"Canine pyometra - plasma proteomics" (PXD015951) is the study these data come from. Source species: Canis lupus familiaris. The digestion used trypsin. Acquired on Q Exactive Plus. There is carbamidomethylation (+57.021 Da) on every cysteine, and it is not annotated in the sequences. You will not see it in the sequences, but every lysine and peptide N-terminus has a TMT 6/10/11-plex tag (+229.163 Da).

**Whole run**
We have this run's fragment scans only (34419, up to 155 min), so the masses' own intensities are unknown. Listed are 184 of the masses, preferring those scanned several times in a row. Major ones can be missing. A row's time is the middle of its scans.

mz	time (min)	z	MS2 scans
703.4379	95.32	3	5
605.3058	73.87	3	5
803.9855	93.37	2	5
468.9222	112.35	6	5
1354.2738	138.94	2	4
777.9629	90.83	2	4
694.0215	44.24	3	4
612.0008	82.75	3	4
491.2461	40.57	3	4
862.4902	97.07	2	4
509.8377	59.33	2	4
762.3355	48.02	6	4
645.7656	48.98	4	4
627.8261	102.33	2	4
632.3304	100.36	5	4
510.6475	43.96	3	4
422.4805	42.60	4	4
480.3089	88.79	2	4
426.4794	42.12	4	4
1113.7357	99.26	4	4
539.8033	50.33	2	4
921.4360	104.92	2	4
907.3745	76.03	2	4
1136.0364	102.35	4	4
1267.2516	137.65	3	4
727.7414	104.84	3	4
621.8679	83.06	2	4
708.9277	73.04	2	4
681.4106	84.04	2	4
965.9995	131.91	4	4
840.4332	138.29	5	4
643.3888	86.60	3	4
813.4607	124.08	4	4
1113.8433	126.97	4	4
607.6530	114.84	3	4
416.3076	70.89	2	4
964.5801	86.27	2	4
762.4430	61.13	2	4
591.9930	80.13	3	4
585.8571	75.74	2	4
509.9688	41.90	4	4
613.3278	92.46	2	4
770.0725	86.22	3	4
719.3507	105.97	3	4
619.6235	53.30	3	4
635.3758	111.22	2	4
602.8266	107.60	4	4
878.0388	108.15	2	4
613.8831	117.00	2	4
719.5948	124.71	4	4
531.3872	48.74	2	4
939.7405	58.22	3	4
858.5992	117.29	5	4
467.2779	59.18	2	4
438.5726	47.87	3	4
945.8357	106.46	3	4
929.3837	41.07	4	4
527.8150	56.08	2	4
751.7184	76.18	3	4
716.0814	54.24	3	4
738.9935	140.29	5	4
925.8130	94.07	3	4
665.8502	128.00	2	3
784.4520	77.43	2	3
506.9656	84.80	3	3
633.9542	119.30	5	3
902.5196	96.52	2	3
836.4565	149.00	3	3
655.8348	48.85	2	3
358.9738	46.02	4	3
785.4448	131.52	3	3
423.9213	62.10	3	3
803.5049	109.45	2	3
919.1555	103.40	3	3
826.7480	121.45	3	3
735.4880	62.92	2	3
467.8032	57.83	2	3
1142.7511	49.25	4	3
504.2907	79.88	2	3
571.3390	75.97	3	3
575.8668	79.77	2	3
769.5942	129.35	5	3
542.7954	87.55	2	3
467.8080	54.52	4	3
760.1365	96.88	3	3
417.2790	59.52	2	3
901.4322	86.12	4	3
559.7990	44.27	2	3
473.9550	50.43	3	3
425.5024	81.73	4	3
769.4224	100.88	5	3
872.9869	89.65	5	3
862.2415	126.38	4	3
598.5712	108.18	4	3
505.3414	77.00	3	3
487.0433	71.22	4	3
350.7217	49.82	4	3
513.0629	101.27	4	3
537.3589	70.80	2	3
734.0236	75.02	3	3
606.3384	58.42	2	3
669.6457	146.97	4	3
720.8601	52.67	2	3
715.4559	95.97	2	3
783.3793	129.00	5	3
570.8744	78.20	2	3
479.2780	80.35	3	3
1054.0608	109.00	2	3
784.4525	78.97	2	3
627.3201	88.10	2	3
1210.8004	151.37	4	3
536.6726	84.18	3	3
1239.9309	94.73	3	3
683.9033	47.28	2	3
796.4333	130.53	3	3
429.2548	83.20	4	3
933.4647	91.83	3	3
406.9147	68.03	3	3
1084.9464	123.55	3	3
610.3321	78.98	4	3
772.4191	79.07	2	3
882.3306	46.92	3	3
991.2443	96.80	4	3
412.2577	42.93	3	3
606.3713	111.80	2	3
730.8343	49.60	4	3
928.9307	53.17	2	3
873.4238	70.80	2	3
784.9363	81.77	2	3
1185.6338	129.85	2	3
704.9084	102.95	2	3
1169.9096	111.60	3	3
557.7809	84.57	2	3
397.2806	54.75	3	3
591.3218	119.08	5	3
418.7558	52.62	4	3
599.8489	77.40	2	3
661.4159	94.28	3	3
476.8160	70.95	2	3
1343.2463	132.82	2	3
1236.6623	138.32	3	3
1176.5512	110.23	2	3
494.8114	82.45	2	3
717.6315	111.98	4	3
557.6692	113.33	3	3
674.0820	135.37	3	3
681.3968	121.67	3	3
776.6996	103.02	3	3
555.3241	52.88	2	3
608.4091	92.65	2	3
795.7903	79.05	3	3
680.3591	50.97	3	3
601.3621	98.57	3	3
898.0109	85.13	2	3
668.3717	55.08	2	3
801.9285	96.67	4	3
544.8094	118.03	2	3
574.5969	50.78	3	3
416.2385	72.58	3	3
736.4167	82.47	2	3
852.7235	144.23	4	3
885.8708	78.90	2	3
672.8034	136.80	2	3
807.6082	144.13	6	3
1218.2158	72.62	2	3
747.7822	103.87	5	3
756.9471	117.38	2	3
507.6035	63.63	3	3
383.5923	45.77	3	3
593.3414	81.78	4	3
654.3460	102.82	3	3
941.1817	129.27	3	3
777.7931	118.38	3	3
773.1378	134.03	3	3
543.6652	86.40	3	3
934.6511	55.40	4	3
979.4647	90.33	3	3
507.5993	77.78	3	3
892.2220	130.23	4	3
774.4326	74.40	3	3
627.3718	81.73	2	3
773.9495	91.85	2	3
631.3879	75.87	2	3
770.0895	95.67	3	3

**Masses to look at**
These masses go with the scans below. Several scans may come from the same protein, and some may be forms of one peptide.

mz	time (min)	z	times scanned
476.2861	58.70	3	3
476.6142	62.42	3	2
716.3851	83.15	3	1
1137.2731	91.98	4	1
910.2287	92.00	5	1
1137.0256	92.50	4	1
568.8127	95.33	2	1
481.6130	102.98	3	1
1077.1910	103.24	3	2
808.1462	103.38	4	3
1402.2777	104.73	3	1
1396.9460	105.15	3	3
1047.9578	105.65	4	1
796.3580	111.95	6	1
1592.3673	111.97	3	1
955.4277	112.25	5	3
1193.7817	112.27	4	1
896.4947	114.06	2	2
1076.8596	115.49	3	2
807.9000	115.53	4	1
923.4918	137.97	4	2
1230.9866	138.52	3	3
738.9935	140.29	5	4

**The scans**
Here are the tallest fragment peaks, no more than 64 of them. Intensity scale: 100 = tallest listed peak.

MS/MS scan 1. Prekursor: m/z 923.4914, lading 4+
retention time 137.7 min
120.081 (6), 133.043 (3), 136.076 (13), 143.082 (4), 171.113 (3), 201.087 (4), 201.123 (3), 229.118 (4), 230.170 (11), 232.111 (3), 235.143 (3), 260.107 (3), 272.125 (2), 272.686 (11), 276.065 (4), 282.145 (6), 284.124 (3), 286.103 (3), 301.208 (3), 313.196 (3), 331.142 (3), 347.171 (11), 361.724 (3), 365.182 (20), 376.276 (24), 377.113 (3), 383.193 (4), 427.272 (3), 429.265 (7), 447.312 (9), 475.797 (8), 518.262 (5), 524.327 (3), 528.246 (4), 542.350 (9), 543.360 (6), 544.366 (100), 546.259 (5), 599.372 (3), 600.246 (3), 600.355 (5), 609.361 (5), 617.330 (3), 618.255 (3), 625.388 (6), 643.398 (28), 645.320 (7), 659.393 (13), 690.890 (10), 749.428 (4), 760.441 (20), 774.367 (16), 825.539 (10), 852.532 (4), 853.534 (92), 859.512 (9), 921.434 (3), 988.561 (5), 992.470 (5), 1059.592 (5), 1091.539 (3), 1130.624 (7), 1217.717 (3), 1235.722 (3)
Call: AQLTPLPPSTYVEFAVAATDCVAAEVTDPAK
Chance of being right: 99%
Next best: none
Assignments:
  120.081 imm F
  133.043 imm C(cam)
  136.076 imm Y
  143.082 int(AA)
  171.113 int(AV)
  201.087 int(AE)
  201.123 int(VT)
  229.118 int(VE)
  230.170 intact tag
  232.111 int(CV-CO)
  260.107 int(CV)
  272.125 int(AAE)
  272.686 y3++
  276.065 int(DC)
  282.145 int(PPS)
  284.124 int(DPA)
  301.208 b1
  331.142 int(CVA)
  376.276 y1
  377.113 int(TDC)
  383.193 int(PPST)
  429.265 b2
  447.312 y2
  542.350 b3
  544.366 y3
  546.259 int(PPSTY)
  625.388 b4-H2O
  643.398 b4
  645.320 int(PPSTYV)
  659.393 y4
  760.441 y5
  825.539 a6
  853.534 b6
  859.512 y6
  1059.592 y8
  1130.624 y9
  1217.717 b10-H2O
  1235.722 b10

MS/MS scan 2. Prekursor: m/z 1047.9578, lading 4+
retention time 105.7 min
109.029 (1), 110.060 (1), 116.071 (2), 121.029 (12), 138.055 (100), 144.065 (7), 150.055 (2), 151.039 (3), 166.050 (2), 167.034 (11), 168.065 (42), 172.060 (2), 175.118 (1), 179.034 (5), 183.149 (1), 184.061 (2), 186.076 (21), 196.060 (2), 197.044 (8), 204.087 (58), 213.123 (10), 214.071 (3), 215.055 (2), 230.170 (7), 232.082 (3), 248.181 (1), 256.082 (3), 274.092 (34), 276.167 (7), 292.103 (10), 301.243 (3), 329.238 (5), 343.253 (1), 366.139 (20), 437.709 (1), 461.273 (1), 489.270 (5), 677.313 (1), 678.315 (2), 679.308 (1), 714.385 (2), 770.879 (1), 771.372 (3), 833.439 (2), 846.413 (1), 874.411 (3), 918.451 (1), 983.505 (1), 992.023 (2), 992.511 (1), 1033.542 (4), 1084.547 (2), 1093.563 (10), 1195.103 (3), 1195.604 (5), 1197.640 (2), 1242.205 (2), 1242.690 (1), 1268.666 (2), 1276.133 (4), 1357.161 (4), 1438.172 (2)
Call: VCPQCPLLAPLN(HexNAc4Hex5NeuAc2)DTR at M+1
Chance of being right: 90%
Next best: none
Assignments:
  138.055 HexNAc fragment
  144.065 HexNAc fragment
  168.065 HexNAc-2H2O
  175.118 y1
  186.076 HexNAc-H2O
  204.087 HexNAc
  230.170 intact tag
  274.092 NeuAc-H2O
  276.167 y2
  292.103 NeuAc
  301.243 a1
  329.238 b1
  366.139 HexHexNAc
  461.273 a2
  489.270 b2
  714.385 b4
  846.413 a5
  874.411 b5
  992.023 Y0++
  1084.547 b7
  1093.563 Y1++
  1195.103 Y2++
  1195.604 Y2++ isotope
  1197.640 b8
  1268.666 b9
  1276.133 Y3++
  1357.161 Y4++
  1438.172 Y5++

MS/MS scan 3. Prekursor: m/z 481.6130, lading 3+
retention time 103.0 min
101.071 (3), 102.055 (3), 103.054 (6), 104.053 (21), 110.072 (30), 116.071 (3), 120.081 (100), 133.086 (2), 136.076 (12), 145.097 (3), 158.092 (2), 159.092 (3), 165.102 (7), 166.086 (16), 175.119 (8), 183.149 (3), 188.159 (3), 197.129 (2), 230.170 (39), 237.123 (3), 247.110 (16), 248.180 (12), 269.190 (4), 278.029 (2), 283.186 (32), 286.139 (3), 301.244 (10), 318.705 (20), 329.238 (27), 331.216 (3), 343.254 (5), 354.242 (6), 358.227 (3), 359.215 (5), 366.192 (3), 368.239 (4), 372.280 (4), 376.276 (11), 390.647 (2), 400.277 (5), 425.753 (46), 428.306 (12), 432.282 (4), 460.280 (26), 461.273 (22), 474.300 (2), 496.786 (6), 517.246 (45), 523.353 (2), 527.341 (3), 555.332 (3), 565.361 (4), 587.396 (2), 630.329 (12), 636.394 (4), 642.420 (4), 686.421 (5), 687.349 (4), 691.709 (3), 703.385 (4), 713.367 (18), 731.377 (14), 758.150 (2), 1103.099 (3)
Call: VVHAVDAALTAF
Chance of being right: 99%
Next best: none
Assignments:
  110.072 imm H
  120.081 imm F
  166.086 y1
  230.170 intact tag
  237.123 y2
  283.186 b3++
  286.139 int(AVD)
  301.244 a1
  318.705 b4++
  329.238 b1
  368.239 b5++
  425.753 b6++
  428.306 b2
  461.273 b7++
  496.786 b8++
  565.361 b3

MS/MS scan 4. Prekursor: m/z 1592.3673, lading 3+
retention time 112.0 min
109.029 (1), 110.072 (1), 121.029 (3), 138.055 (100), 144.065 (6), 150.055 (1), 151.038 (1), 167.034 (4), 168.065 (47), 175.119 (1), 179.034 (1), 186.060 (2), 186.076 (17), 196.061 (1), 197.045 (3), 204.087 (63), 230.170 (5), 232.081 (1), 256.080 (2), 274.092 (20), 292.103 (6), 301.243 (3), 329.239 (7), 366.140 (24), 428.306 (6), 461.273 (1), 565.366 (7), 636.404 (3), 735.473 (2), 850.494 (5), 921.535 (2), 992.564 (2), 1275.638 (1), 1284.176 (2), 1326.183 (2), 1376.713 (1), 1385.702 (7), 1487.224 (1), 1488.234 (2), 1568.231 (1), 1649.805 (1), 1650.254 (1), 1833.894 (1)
Call: VVHAVDAALTAFNAQSNGSYFR plus an N-glycan near 2206 Da; its composition is open, taking the precursor as the M+2 isotope peak
Chance of being right: 90%
Next best: none
Assignments:
  110.072 imm H
  138.055 HexNAc fragment
  144.065 HexNAc fragment
  168.065 HexNAc-2H2O
  175.119 y1
  186.076 HexNAc-H2O
  204.087 HexNAc
  230.170 intact tag
  274.092 NeuAc-H2O
  292.103 NeuAc
  301.243 a1
  329.239 b1
  366.140 HexHexNAc
  428.306 b2
  461.273 b7++
  565.366 b3
  636.404 b4
  735.473 b5
  850.494 b6
  921.535 b7
  992.564 b8
  1284.176 Y0++
  1385.702 Y1++

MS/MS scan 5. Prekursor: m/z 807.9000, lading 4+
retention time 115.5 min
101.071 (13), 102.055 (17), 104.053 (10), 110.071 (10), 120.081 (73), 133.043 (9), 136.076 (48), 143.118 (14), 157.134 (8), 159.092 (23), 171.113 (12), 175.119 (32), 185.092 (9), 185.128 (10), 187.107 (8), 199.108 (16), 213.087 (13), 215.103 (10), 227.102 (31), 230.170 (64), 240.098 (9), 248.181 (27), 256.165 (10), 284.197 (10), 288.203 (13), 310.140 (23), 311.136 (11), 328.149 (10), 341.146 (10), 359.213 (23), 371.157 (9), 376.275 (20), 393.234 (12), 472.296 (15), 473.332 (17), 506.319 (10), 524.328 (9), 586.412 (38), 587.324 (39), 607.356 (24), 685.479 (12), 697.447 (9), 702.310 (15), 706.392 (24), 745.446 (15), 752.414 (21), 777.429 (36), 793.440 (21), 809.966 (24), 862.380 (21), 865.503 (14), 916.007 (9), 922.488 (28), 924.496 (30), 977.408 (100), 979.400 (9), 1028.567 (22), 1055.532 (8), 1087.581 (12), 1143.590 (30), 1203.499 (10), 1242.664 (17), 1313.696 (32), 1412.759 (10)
Call: ELDCDDPETEQAALVAVDYINNHVLR
Chance of being right: 99%
Next best: none
Assignments:
  101.071 imm Q
  102.055 imm E
  110.071 imm H
  133.043 imm C(cam)
  136.076 imm Y
  175.119 y1
  230.170 intact tag
  256.165 int(AAL)
  284.197 int(ALV)
  288.203 y2
  310.140 int(PET-H2O)
  328.149 int(PET)
  359.213 b1
  472.296 b2
  524.328 y4
  587.324 b3
  752.414 y6
  862.380 b5
  865.503 y7
  977.408 b6
  1028.567 y8
  1143.590 y9
  1203.499 b8
  1242.664 y10
  1313.696 y11
  1412.759 y12
Probably mixed in: YLTWEPLKEPDQTNMFAVTSMLR (4+), giving b2 506.319, y6 706.392, y7 777.429, b4 793.440, b5 922.488, y8 924.496, y9 1055.532

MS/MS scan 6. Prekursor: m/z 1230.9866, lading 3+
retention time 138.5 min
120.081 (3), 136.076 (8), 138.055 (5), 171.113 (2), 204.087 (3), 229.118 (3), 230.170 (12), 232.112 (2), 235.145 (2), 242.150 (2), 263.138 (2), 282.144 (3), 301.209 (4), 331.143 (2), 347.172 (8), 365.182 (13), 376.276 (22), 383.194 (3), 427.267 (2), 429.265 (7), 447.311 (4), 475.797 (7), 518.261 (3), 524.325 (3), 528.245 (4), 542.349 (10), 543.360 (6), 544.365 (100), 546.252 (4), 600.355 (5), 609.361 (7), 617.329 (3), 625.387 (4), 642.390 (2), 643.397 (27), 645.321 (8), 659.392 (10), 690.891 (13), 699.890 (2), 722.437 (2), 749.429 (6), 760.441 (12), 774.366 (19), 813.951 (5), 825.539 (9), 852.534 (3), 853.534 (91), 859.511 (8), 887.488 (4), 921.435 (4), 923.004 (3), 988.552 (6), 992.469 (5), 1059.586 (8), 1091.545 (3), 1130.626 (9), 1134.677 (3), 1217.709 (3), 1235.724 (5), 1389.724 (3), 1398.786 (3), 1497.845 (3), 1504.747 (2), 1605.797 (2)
Same neutral mass as scan 1, at another charge. Shared peaks include that scan's y1, y2, y3, y4, y5, y6, y8 and y9.
Call: AQLTPLPPSTYVEFAVAATDCVAAEVTDPAK
Chance of being right: 99%
Next best: none
Assignments:
  120.081 imm F
  136.076 imm Y
  171.113 int(AV)
  229.118 int(VE)
  230.170 intact tag
  235.145 int(YV-CO)
  242.150 int(QL)
  263.138 int(YV)
  282.144 int(PPS)
  301.209 b1
  331.143 int(CVA)
  376.276 y1
  383.194 int(PPST)
  429.265 b2
  447.311 y2
  542.349 b3
  544.365 y3
  546.252 int(PPSTY)
  625.387 b4-H2O
  643.397 b4
  645.321 int(PPSTYV)
  659.392 y4
  722.437 b5-H2O
  760.441 y5
  825.539 a6
  853.534 b6
  859.511 y6
  988.552 y7
  1059.586 y8
  1130.626 y9
  1134.677 b9
  1217.709 b10-H2O
  1235.724 b10
  1389.724 y11
  1398.786 b11
  1497.845 b12
  1504.747 y12
  1605.797 y13

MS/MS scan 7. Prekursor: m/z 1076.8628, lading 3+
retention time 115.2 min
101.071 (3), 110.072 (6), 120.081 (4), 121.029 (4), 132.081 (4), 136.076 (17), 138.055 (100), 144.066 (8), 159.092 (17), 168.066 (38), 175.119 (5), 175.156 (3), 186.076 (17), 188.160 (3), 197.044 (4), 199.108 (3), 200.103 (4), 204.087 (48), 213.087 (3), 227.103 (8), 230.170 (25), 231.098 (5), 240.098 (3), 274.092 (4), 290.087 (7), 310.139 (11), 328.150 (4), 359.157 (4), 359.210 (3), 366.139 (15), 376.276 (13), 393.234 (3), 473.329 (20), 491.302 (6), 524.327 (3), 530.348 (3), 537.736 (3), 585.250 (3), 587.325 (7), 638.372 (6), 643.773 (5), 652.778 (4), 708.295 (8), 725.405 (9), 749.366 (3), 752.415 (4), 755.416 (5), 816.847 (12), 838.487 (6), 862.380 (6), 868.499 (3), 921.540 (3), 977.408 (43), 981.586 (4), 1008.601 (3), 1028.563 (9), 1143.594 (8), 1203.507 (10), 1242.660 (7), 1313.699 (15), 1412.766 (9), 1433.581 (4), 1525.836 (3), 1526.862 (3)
Same neutral mass as scan 5, in a different charge state and at about the same time. The peaks in common include that scan's y1, y4, y6, y8, y9, y10, y11 and y12.
Call: ELDCDDPETEQAALVAVDYINNHVLR
Chance of being right: 99%
Next best: none
Assignments:
  101.071 imm Q
  110.072 imm H
  136.076 imm Y
  175.119 y1
  230.170 intact tag
  310.139 int(PET-H2O)
  328.150 int(PET)
  359.157 int(TEQ)
  359.210 b1
  524.327 y4
  585.250 int(PETEQ)
  587.325 b3
  638.372 y5
  752.415 y6
  862.380 b5
  977.408 b6
  1028.563 y8
  1143.594 y9
  1203.507 b8
  1242.660 y10
  1313.699 y11
  1412.766 y12
  1433.581 b10
  1525.836 y13

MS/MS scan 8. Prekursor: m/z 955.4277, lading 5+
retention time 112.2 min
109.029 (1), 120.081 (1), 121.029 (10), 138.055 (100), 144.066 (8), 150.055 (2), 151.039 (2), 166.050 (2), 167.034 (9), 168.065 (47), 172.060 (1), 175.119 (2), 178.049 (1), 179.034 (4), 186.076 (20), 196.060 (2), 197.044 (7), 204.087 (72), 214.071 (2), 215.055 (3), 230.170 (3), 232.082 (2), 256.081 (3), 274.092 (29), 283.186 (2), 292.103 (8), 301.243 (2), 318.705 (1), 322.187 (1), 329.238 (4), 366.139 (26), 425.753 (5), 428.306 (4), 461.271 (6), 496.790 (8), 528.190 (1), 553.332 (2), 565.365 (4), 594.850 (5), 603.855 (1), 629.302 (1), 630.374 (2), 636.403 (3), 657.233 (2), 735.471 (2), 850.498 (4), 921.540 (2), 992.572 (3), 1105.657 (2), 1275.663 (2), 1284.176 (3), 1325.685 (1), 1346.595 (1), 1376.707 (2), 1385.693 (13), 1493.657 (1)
Call: unknown

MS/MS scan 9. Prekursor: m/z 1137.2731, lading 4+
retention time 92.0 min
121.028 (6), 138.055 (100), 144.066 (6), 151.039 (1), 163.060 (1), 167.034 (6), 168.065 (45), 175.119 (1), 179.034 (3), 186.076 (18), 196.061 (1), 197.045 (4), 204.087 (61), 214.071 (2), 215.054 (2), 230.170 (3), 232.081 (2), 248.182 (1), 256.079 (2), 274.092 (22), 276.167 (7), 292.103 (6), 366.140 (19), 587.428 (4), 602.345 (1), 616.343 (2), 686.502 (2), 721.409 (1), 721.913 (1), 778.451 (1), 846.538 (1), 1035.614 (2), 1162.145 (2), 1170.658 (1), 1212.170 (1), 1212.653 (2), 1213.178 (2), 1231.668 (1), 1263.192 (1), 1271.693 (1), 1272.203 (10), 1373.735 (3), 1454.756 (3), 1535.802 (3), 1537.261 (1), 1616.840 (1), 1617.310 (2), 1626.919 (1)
Call: KVCPQCPLLAPLN(HexNAc4Hex5NeuAc2)DTR at M+1
Chance of being right: 90%
Next best: none
Assignments:
  138.055 HexNAc fragment
  144.066 HexNAc fragment
  168.065 HexNAc-2H2O
  175.119 y1
  186.076 HexNAc-H2O
  204.087 HexNAc
  230.170 intact tag
  274.092 NeuAc-H2O
  276.167 y2
  292.103 NeuAc
  366.140 HexHexNAc
  587.428 b1
  616.343 b6++
  686.502 b2
  721.409 b8++
  721.913 b8++ isotope
  846.538 b3
  1170.658 Y0++
  1231.668 b6
  1272.203 Y1++
  1373.735 Y2++
  1454.756 Y3++
  1535.802 Y4++
  1616.840 Y5++

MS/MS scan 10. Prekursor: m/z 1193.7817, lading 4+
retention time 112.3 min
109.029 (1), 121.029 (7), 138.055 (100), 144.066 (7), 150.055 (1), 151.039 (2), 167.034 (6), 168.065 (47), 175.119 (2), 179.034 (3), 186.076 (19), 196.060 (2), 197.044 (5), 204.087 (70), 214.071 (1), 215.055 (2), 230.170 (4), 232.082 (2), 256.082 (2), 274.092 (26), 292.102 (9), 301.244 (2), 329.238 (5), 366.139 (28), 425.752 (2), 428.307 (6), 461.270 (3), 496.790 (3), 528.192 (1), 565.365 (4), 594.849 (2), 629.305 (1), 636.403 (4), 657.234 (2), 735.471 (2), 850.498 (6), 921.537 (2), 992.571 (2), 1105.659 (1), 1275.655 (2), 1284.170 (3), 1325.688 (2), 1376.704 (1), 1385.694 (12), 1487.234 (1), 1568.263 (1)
Call: VVHAVDAALTAFNAQSN(HexNAc4Hex5NeuAc2)GSYFR
Chance of being right: 90%
Next best: none
Assignments:
  138.055 HexNAc fragment
  144.066 HexNAc fragment
  168.065 HexNAc-2H2O
  175.119 y1
  186.076 HexNAc-H2O
  204.087 HexNAc
  230.170 intact tag
  274.092 NeuAc-H2O
  292.102 NeuAc
  301.244 a1
  329.238 b1
  366.139 HexHexNAc
  425.752 b6++
  428.307 b2
  461.270 b7++
  496.790 b8++
  528.192 Hex2HexNAc
  565.365 b3
  594.849 b10-H2O++
  629.305 y5
  636.403 b4
  657.234 HexHexNAcNeuAc
  735.471 b5
  850.498 b6
  921.537 b7
  992.571 b8
  1105.659 b9
  1284.170 Y0++
  1385.694 Y1++
  1487.234 Y2++
  1568.263 Y3++

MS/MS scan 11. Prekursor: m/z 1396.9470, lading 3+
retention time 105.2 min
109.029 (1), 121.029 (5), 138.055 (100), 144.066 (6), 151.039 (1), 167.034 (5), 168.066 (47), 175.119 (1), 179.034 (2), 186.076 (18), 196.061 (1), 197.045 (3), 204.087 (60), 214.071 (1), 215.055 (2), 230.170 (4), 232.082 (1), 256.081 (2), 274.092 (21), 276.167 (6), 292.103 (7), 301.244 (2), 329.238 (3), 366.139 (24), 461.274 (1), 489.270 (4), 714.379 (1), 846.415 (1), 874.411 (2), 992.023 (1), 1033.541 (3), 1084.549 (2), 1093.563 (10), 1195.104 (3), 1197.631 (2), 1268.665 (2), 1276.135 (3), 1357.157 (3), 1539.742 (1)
Call: VCPQCPLLAPLN(HexNAc4Hex5NeuAc2)DTR at M+1
Chance of being right: 90%
Next best: none
Assignments:
  138.055 HexNAc fragment
  144.066 HexNAc fragment
  168.066 HexNAc-2H2O
  175.119 y1
  186.076 HexNAc-H2O
  204.087 HexNAc
  230.170 intact tag
  274.092 NeuAc-H2O
  276.167 y2
  292.103 NeuAc
  301.244 a1
  329.238 b1
  366.139 HexHexNAc
  461.274 a2
  489.270 b2
  714.379 b4
  846.415 a5
  874.411 b5
  992.023 Y0++
  1084.549 b7
  1093.563 Y1++
  1195.104 Y2++
  1197.631 b8
  1268.665 b9
  1276.135 Y3++
  1357.157 Y4++

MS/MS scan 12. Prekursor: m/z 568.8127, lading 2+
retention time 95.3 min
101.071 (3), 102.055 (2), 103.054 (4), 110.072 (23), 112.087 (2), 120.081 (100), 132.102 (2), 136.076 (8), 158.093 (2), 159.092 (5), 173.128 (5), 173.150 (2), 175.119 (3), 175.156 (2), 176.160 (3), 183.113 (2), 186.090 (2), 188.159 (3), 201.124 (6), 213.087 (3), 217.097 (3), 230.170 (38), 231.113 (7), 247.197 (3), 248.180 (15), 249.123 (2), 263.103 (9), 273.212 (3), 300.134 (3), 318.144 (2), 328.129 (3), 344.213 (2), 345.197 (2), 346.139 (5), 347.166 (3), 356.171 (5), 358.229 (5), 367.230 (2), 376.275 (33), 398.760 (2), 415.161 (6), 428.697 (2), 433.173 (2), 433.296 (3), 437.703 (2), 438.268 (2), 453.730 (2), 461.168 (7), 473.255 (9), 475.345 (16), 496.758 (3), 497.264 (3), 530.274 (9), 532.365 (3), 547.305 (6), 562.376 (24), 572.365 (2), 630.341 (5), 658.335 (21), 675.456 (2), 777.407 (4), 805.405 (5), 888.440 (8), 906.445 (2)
Call: QDGQFTVL
Chance of being right: 99%
Next best: none
Assignments:
  101.071 imm Q
  120.081 imm F
  132.102 y1
  230.170 intact tag
  358.229 b1
  473.255 b2
  530.274 b3
  630.341 a4
  658.335 b4
  777.407 a5
  805.405 b5
  888.440 b6-H2O
  906.445 b6

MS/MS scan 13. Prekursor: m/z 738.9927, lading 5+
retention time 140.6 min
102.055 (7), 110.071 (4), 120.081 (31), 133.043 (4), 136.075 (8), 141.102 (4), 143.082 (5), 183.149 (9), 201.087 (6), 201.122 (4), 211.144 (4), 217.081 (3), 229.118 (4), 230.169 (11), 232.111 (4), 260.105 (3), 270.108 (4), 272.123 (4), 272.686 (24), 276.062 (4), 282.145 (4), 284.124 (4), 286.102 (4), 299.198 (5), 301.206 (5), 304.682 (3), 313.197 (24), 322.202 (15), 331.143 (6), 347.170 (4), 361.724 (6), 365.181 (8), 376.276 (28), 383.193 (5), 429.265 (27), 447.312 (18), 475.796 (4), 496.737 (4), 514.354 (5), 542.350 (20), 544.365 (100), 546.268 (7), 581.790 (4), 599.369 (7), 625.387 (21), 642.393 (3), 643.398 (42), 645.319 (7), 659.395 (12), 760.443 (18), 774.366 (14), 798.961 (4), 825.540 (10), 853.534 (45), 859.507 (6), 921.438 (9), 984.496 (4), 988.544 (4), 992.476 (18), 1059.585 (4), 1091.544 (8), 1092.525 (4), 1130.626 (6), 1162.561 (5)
The same neutral mass as scan 1, at another charge, but 3 min later. Shared peaks include that scan's y2, y3, y3++, y4, y5, y6, y8 and y9.
Call: AQLTPLPPSTYVEFAVAATDCVAAEVTDPAK
Chance of being right: 90%
Next best: none
Assignments:
  102.055 imm E
  120.081 imm F
  133.043 imm C(cam)
  136.075 imm Y
  143.082 int(AA)
  183.149 int(PL-CO)
  201.087 int(AE)
  201.122 int(VT)
  211.144 int(PL)
  217.081 int(TD)
  229.118 int(VE)
  230.169 intact tag
  232.111 int(CV-CO)
  260.105 int(CV)
  272.123 int(AAE)
  272.686 y3++
  276.062 int(DC)
  282.145 int(PPS)
  284.124 int(DPA)
  301.206 b1
  331.143 int(CVA)
  376.276 y1
  383.193 int(PPST)
  429.265 b2
  447.312 y2
  514.354 a3
  542.350 b3
  544.365 y3
  625.387 b4-H2O
  643.398 b4
  645.319 int(PPSTYV)
  659.395 y4
  760.443 y5
  825.540 a6
  853.534 b6
  859.507 y6
  988.544 y7
  1059.585 y8
  1130.626 y9

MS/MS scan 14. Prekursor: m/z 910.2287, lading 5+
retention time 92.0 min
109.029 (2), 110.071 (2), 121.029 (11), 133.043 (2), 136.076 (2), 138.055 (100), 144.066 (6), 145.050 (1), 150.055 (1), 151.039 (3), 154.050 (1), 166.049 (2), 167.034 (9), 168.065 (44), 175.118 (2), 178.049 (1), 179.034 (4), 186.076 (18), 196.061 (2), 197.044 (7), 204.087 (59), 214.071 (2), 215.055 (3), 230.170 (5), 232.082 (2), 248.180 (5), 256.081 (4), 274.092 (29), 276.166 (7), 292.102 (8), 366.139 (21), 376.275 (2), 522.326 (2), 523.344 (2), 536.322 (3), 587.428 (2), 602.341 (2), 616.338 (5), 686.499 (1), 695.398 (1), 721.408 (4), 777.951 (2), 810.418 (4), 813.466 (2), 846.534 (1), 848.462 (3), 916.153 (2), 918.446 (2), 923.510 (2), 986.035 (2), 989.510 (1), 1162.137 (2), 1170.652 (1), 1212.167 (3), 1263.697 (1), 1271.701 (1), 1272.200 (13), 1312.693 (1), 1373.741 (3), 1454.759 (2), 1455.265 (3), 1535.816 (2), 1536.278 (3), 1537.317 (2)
Call: KVCPQCPLLAPLNDTR carrying about 2206 Da of N-glycan of unsettled composition, taking the precursor as the M+1 isotope peak
Chance of being right: 90%
Next best: none
Assignments:
  133.043 imm C(cam)
  138.055 HexNAc fragment
  144.066 HexNAc fragment
  168.065 HexNAc-2H2O
  175.118 y1
  186.076 HexNAc-H2O
  204.087 HexNAc
  230.170 intact tag
  274.092 NeuAc-H2O
  276.166 y2
  292.102 NeuAc
  366.139 HexHexNAc
  536.322 b5++
  587.428 b1
  616.338 b6++
  686.499 b2
  721.408 b8++
  777.951 b9++
  813.466 b10++
  846.534 b3
  848.462 Y1+++
  916.153 Y2+++
  1170.652 Y0++
  1272.200 Y1++
  1373.741 Y2++
  1454.759 Y3++
  1455.265 Y3++ isotope

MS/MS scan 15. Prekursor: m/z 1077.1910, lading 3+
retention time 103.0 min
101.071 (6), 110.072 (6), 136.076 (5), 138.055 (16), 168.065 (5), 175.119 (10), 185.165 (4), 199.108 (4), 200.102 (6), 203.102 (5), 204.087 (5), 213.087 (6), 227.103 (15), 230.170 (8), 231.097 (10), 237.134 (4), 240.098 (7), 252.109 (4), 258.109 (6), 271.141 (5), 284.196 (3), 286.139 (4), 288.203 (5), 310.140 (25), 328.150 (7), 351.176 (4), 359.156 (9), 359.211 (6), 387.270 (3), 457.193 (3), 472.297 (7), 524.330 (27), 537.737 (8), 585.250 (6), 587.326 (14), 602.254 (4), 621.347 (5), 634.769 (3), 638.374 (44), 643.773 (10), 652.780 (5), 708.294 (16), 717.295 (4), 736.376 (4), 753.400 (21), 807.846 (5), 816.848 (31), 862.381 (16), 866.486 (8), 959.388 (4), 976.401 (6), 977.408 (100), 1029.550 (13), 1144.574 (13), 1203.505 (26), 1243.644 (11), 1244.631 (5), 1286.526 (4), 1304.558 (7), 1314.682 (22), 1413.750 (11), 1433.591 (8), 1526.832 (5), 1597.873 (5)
Compared with scan 5, this peptide measures about 0.98 Da heavier. Recurring here: scan 5's b2, b3, b5, b6, b8, y1, y2 and y4. Shifted by that mass: that scan's y6 to 753.400, y7 to 866.486, y8 to 1029.550, y9 to 1144.574, y10 to 1243.644.
Call: ELDCDDPETEQAALVAVDYIN(deam)NHVLR
Chance of being right: 98%
Next best: none
Assignments:
  101.071 imm Q
  110.072 imm H
  136.076 imm Y
  175.119 y1
  199.108 int(PE-CO)
  200.102 int(QA)
  203.102 int(ET-CO)
  213.087 int(DP)
  227.103 int(PE)
  230.170 intact tag
  231.097 int(ET)
  237.134 int(HV)
  240.098 int(EQ-H2O)
  252.109 int(NH)
  258.109 int(EQ)
  271.141 int(QAA)
  284.196 int(ALV)
  286.139 int(AVD)
  288.203 y2
  310.140 int(PET-H2O)
  328.150 int(PET)
  351.176 int(NHV)
  359.156 int(TEQ)
  359.211 b1
  387.270 y3
  457.193 int(PETE)
  472.297 b2
  524.330 y4
  585.250 int(PETEQ)
  587.326 b3
  621.347 y5-NH3
  638.374 y5
  736.376 y6-NH3
  753.400 y6
  862.381 b5
  866.486 y7
  977.408 b6
  1029.550 y8
  1144.574 y9
  1203.505 b8
  1243.644 y10
  1304.558 b9
  1314.682 y11
  1413.750 y12
  1433.591 b10
  1526.832 y13
  1597.873 y14

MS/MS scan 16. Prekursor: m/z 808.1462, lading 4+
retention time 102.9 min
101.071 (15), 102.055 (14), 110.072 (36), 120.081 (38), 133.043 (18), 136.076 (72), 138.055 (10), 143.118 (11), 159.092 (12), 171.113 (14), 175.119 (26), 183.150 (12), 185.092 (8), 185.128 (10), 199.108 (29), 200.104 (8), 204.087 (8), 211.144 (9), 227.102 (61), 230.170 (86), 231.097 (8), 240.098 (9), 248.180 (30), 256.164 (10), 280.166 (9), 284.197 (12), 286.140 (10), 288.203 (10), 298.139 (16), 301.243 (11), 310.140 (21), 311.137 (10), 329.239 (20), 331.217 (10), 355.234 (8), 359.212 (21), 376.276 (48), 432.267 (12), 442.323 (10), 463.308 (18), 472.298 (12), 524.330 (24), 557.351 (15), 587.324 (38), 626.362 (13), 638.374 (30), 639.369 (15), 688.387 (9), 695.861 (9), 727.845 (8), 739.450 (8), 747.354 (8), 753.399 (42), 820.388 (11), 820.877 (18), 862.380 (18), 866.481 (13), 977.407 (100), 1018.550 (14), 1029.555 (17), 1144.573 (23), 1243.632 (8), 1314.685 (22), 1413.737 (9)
The same neutral mass as scan 15, at another charge and at about the same time. Recurring here: that scan's y5, y6, y7, y8, y9, y10, y11 and y12.
Call: ELDCDDPETEQAALVAVDYIN(deam)NHVLR
Chance of being right: 80%
Next best: ELDCDDPETEQAALVAVDYINN(deam)HVLR 15%
These differ only in where the modification sits.
Assignments for the leading candidate:
  101.071 imm Q
  102.055 imm E
  110.072 imm H
  133.043 imm C(cam)
  136.076 imm Y
  143.118 int(VA-CO)
  171.113 int(VA)
  175.119 y1
  185.128 int(AL)
  199.108 int(PE-CO)
  200.104 int(QA)
  227.102 int(PE)
  230.170 intact tag
  231.097 int(ET)
  256.164 int(AAL)
  284.197 int(ALV)
  286.140 int(AVD)
  288.203 y2
  331.217 a1
  355.234 int(AALV)
  359.212 b1
  472.298 b2
  524.330 y4
  587.324 b3
  638.374 y5
  747.354 b4
  753.399 y6
  862.380 b5
  866.481 y7
  977.407 b6
  1029.555 y8
  1144.573 y9
  1243.632 y10
  1314.685 y11
  1413.737 y12

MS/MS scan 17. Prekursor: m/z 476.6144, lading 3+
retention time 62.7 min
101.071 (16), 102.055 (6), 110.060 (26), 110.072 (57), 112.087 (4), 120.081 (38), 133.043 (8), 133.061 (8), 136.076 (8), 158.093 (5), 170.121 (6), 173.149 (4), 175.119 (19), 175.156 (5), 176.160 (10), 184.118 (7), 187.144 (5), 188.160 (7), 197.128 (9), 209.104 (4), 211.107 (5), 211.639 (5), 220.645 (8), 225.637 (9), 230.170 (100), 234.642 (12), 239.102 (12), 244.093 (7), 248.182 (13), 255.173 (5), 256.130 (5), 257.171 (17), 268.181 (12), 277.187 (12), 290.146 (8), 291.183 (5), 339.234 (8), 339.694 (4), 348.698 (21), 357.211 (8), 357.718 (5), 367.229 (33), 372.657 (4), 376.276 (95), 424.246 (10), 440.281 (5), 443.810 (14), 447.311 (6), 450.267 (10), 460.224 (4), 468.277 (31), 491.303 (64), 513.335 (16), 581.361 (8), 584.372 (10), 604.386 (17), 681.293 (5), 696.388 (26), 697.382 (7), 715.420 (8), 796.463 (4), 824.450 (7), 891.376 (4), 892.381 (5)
Call: HTLN(deam)QIDK
Chance of being right: 99%
Next best: none
Assignments:
  101.071 imm Q
  110.072 imm H
  184.118 b1++
  225.637 b2-H2O++
  230.170 intact tag
  234.642 b2++
  244.093 int(N(deam)Q)
  291.183 b3++
  339.234 a1
  339.694 b4-H2O++
  348.698 b4++
  357.718 y4-H2O++
  367.229 b1
  376.276 y1
  440.281 a2
  450.267 b2-H2O
  468.277 b2
  491.303 y2
  581.361 b3
  604.386 y3
  696.388 b4
  715.420 y4-NH3
  824.450 b5

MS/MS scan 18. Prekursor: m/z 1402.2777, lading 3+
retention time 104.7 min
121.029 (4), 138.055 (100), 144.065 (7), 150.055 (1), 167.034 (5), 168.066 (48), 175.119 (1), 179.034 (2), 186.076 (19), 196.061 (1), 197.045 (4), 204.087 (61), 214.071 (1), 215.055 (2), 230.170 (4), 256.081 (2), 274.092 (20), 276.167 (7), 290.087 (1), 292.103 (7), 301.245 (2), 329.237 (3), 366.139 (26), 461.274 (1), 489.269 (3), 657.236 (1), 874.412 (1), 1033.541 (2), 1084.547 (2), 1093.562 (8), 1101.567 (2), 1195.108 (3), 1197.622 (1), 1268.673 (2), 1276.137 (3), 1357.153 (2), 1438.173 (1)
Call: VCPQCPLLAPLNDTR carrying about 2222 Da of N-glycan of unsettled composition
Chance of being right: 90%
Next best: none
Assignments:
  138.055 HexNAc fragment
  144.065 HexNAc fragment
  168.066 HexNAc-2H2O
  175.119 y1
  186.076 HexNAc-H2O
  204.087 HexNAc
  230.170 intact tag
  274.092 NeuAc-H2O
  276.167 y2
  292.103 NeuAc
  301.245 a1
  329.237 b1
  366.139 HexHexNAc
  461.274 a2
  489.269 b2
  657.236 HexHexNAcNeuAc
  874.412 b5
  1084.547 b7
  1093.562 Y1++
  1195.108 Y2++
  1197.622 b8
  1268.673 b9
  1276.137 Y3++
  1357.153 Y4++
  1438.173 Y5++

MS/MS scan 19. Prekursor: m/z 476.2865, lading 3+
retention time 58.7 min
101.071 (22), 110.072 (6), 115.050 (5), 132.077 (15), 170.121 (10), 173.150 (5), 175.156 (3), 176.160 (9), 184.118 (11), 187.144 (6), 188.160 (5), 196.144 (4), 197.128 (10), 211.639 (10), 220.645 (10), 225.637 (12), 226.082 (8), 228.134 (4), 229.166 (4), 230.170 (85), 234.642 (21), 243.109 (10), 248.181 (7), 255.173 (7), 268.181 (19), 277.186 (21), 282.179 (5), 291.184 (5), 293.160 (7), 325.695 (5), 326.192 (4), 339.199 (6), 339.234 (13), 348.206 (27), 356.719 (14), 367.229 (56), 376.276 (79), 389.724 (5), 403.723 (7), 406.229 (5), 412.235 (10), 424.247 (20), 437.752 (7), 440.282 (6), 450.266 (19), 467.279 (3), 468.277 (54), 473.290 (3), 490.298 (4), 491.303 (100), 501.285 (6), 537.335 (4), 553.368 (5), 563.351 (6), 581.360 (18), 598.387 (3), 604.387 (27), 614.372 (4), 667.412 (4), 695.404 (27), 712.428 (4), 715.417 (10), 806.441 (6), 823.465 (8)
Compared with scan 17, this peptide measures about 0.98 Da lighter. Shared peaks include scan 17's b1++, b2, b2++, b3, b3++, y1, y2 and y3. Shifted by that mass, divided by the ion's charge: scan 17's b4 to 695.404, b4++ to 348.206, b5 to 823.465.
Call: HTLNQIDK
Chance of being right: 99%
Next best: none
Assignments:
  101.071 imm Q
  110.072 imm H
  184.118 b1++
  225.637 b2-H2O++
  228.134 int(LN)
  230.170 intact tag
  234.642 b2++
  243.109 int(NQ)
  282.179 b3-H2O++
  291.184 b3++
  339.199 b4-H2O++
  339.234 a1
  348.206 b4++
  367.229 b1
  376.276 y1
  403.723 b5-NH3++
  412.235 b5++
  440.282 a2
  450.266 b2-H2O
  468.277 b2
  473.290 y2-H2O
  491.303 y2
  553.368 a3
  563.351 b3-H2O
  581.360 b3
  604.387 y3
  667.412 a4
  695.404 b4
  715.417 y4-NH3
  806.441 b5-NH3
  823.465 b5

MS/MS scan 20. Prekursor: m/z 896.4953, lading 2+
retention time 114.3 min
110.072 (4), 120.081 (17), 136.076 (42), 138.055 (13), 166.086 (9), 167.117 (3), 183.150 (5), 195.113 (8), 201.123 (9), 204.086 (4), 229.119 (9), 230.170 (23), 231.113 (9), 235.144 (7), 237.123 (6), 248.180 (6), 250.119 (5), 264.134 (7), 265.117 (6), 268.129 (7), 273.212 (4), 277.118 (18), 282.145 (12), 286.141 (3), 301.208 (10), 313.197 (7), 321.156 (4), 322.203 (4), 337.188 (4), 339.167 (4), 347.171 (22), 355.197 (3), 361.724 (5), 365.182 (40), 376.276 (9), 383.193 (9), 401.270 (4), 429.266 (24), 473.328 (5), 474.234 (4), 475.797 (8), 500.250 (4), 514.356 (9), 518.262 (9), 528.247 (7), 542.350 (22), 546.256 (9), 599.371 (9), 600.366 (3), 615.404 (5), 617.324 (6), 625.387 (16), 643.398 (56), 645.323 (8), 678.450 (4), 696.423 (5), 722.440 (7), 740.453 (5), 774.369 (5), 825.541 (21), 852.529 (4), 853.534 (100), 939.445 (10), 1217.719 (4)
Compared with scan 13, the neutral mass is about 1898.95 Da lighter. The peaks in common include that scan's b1, b2, b3, b4 and b6.
Call: AQLTPLPPSTYVEF
Chance of being right: 99%
Next best: none
Assignments:
  120.081 imm F
  136.076 imm Y
  166.086 y1
  167.117 int(PP-CO)
  195.113 int(PP)
  201.123 int(VE-CO)
  229.119 int(VE)
  230.170 intact tag
  237.123 int(TY-CO)
  264.134 int(PPS-H2O)
  265.117 int(TY)
  268.129 int(PST-H2O)
  273.212 a1
  277.118 y2-H2O
  282.145 int(PPS)
  286.141 int(PST)
  301.208 b1
  383.193 int(PPST)
  401.270 a2
  429.266 b2
  514.356 a3
  542.350 b3
  546.256 int(PPSTY)
  615.404 a4
  625.387 b4-H2O
  643.398 b4
  645.323 int(PPSTYV)
  722.440 b5-H2O
  740.453 b5
  825.541 a6
  853.534 b6
  939.445 y8
  1217.719 b10-H2O

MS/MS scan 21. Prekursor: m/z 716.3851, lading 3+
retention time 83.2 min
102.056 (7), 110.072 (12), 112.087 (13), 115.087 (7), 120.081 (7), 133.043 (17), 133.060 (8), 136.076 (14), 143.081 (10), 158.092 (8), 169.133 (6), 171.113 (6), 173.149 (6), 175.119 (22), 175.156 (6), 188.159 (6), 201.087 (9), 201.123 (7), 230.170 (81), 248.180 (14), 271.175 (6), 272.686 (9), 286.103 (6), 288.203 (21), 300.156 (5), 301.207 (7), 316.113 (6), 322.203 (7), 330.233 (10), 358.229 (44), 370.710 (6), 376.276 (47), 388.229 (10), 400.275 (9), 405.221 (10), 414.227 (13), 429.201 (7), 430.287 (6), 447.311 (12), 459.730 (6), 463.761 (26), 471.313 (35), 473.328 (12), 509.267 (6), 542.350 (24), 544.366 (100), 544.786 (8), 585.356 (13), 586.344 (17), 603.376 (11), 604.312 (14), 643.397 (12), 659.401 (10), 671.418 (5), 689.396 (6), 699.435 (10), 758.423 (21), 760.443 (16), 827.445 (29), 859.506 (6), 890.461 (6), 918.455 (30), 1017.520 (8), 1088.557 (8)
Against scan 13, the neutral mass is about 1543.79 Da lighter. The peaks in common include scan 13's b1, y1, y2, y3, y3++, y5 and y6.
Call: AVAATDCVAAEVTDPAK
Chance of being right: 99%
Next best: none
Assignments:
  102.056 imm E
  133.043 imm C(cam)
  230.170 intact tag
  272.686 y3++
  300.156 int(AEV)
  301.207 b1
  376.276 y1
  400.275 b2
  430.287 y2-NH3
  447.311 y2
  471.313 b3
  542.350 b4
  544.366 y3
  643.397 b5
  758.423 b6
  760.443 y5
  859.506 y6
  890.461 a7
  918.455 b7
  1017.520 b8
  1088.557 b9

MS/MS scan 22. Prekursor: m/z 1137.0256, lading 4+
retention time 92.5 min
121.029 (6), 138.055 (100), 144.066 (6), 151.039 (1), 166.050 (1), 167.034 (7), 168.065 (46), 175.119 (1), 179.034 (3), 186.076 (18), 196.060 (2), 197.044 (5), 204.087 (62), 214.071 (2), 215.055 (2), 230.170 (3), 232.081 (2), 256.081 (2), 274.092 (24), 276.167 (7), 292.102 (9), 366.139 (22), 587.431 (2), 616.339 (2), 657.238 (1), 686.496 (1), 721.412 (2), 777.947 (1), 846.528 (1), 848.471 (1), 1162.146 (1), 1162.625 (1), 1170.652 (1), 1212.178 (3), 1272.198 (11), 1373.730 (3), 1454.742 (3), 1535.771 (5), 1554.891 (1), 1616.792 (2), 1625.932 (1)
Call: KVCPQCPLLAPLN(HexNAc4Hex5NeuAc2)DTR
Chance of being right: 90%
Next best: none
Assignments:
  138.055 HexNAc fragment
  144.066 HexNAc fragment
  168.065 HexNAc-2H2O
  175.119 y1
  186.076 HexNAc-H2O
  204.087 HexNAc
  230.170 intact tag
  274.092 NeuAc-H2O
  276.167 y2
  292.102 NeuAc
  366.139 HexHexNAc
  587.431 b1
  616.339 b6++
  657.238 HexHexNAcNeuAc
  686.496 b2
  721.412 b8++
  777.947 b9++
  846.528 b3
  848.471 Y1+++
  1170.652 Y0++
  1272.198 Y1++
  1373.730 Y2++
  1535.771 Y4++
  1554.891 b9
  1625.932 b10

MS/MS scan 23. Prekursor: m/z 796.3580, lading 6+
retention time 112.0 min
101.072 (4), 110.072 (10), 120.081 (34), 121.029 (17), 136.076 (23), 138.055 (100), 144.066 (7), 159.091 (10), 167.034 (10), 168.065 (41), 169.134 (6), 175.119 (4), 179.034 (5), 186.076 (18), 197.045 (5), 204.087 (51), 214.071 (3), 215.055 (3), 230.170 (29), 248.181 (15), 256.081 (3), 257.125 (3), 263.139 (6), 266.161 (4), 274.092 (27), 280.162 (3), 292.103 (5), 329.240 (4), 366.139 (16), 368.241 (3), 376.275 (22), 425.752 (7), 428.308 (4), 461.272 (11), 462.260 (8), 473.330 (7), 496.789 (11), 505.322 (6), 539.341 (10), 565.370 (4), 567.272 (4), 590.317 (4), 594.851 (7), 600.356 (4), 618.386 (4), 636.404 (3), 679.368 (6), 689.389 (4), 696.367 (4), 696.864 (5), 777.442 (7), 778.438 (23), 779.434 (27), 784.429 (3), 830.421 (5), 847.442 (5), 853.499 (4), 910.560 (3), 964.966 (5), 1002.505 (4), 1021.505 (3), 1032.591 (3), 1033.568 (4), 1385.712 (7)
Call: not identified

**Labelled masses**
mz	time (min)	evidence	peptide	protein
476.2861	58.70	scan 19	HTLNQIDK	AHSG
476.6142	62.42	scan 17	HTLN(deam)QIDK	AHSG
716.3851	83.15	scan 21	AVAATDCVAAEVTDPAK	AHSG
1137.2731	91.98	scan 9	KVCPQCPLLAPLN(HexNAc4Hex5NeuAc2)DTR at M+1	AHSG
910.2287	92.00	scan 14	KVCPQCPLLAPLNDTR, glycosylated (about 2206 Da of glycan, composition uncertain), taking the precursor as the M+1 isotope peak	AHSG
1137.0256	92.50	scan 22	KVCPQCPLLAPLN(HexNAc4Hex5NeuAc2)DTR	AHSG
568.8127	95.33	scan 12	QDGQFTVL	AHSG
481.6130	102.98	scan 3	VVHAVDAALTAF	AHSG
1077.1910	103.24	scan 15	ELDCDDPETEQAALVAVDYIN(deam)NHVLR	AHSG
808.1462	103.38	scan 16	ELDCDDPETEQAALVAVDYIN(deam)NHVLR (site uncertain)	AHSG
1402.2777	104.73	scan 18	VCPQCPLLAPLNDTR, glycosylated (about 2222 Da of glycan, composition uncertain)	AHSG
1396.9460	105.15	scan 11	VCPQCPLLAPLN(HexNAc4Hex5NeuAc2)DTR at M+1	AHSG
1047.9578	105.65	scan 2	VCPQCPLLAPLN(HexNAc4Hex5NeuAc2)DTR at M+1	AHSG
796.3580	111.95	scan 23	unlabelled	-
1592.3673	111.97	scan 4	VVHAVDAALTAFNAQSNGSYFR plus an N-glycan near 2206 Da; its composition is open, taking the precursor as the M+2 isotope peak	AHSG
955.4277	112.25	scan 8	unlabelled	-
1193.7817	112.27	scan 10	VVHAVDAALTAFNAQSN(HexNAc4Hex5NeuAc2)GSYFR	AHSG
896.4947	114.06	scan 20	AQLTPLPPSTYVEF	AHSG
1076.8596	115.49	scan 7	ELDCDDPETEQAALVAVDYINNHVLR	AHSG
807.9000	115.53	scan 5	ELDCDDPETEQAALVAVDYINNHVLR	AHSG
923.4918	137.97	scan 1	AQLTPLPPSTYVEFAVAATDCVAAEVTDPAK	AHSG
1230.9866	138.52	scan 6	AQLTPLPPSTYVEFAVAATDCVAAEVTDPAK	AHSG
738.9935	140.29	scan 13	AQLTPLPPSTYVEFAVAATDCVAAEVTDPAK	AHSG

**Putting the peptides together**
- Scans 1, 2, 3, 4, 5, 6, 7, 9, 10, 11, 12, 13, 14, 15, 16, 17, 18, 19, 20, 21 and 22: 10 peptides of Alpha-2-HS-glycoprotein (AHSG, A0A8C0P2U0). These scans cover residues 29-54, 58-65, 121-128, 144-181 and 188-218 of its 365 residues.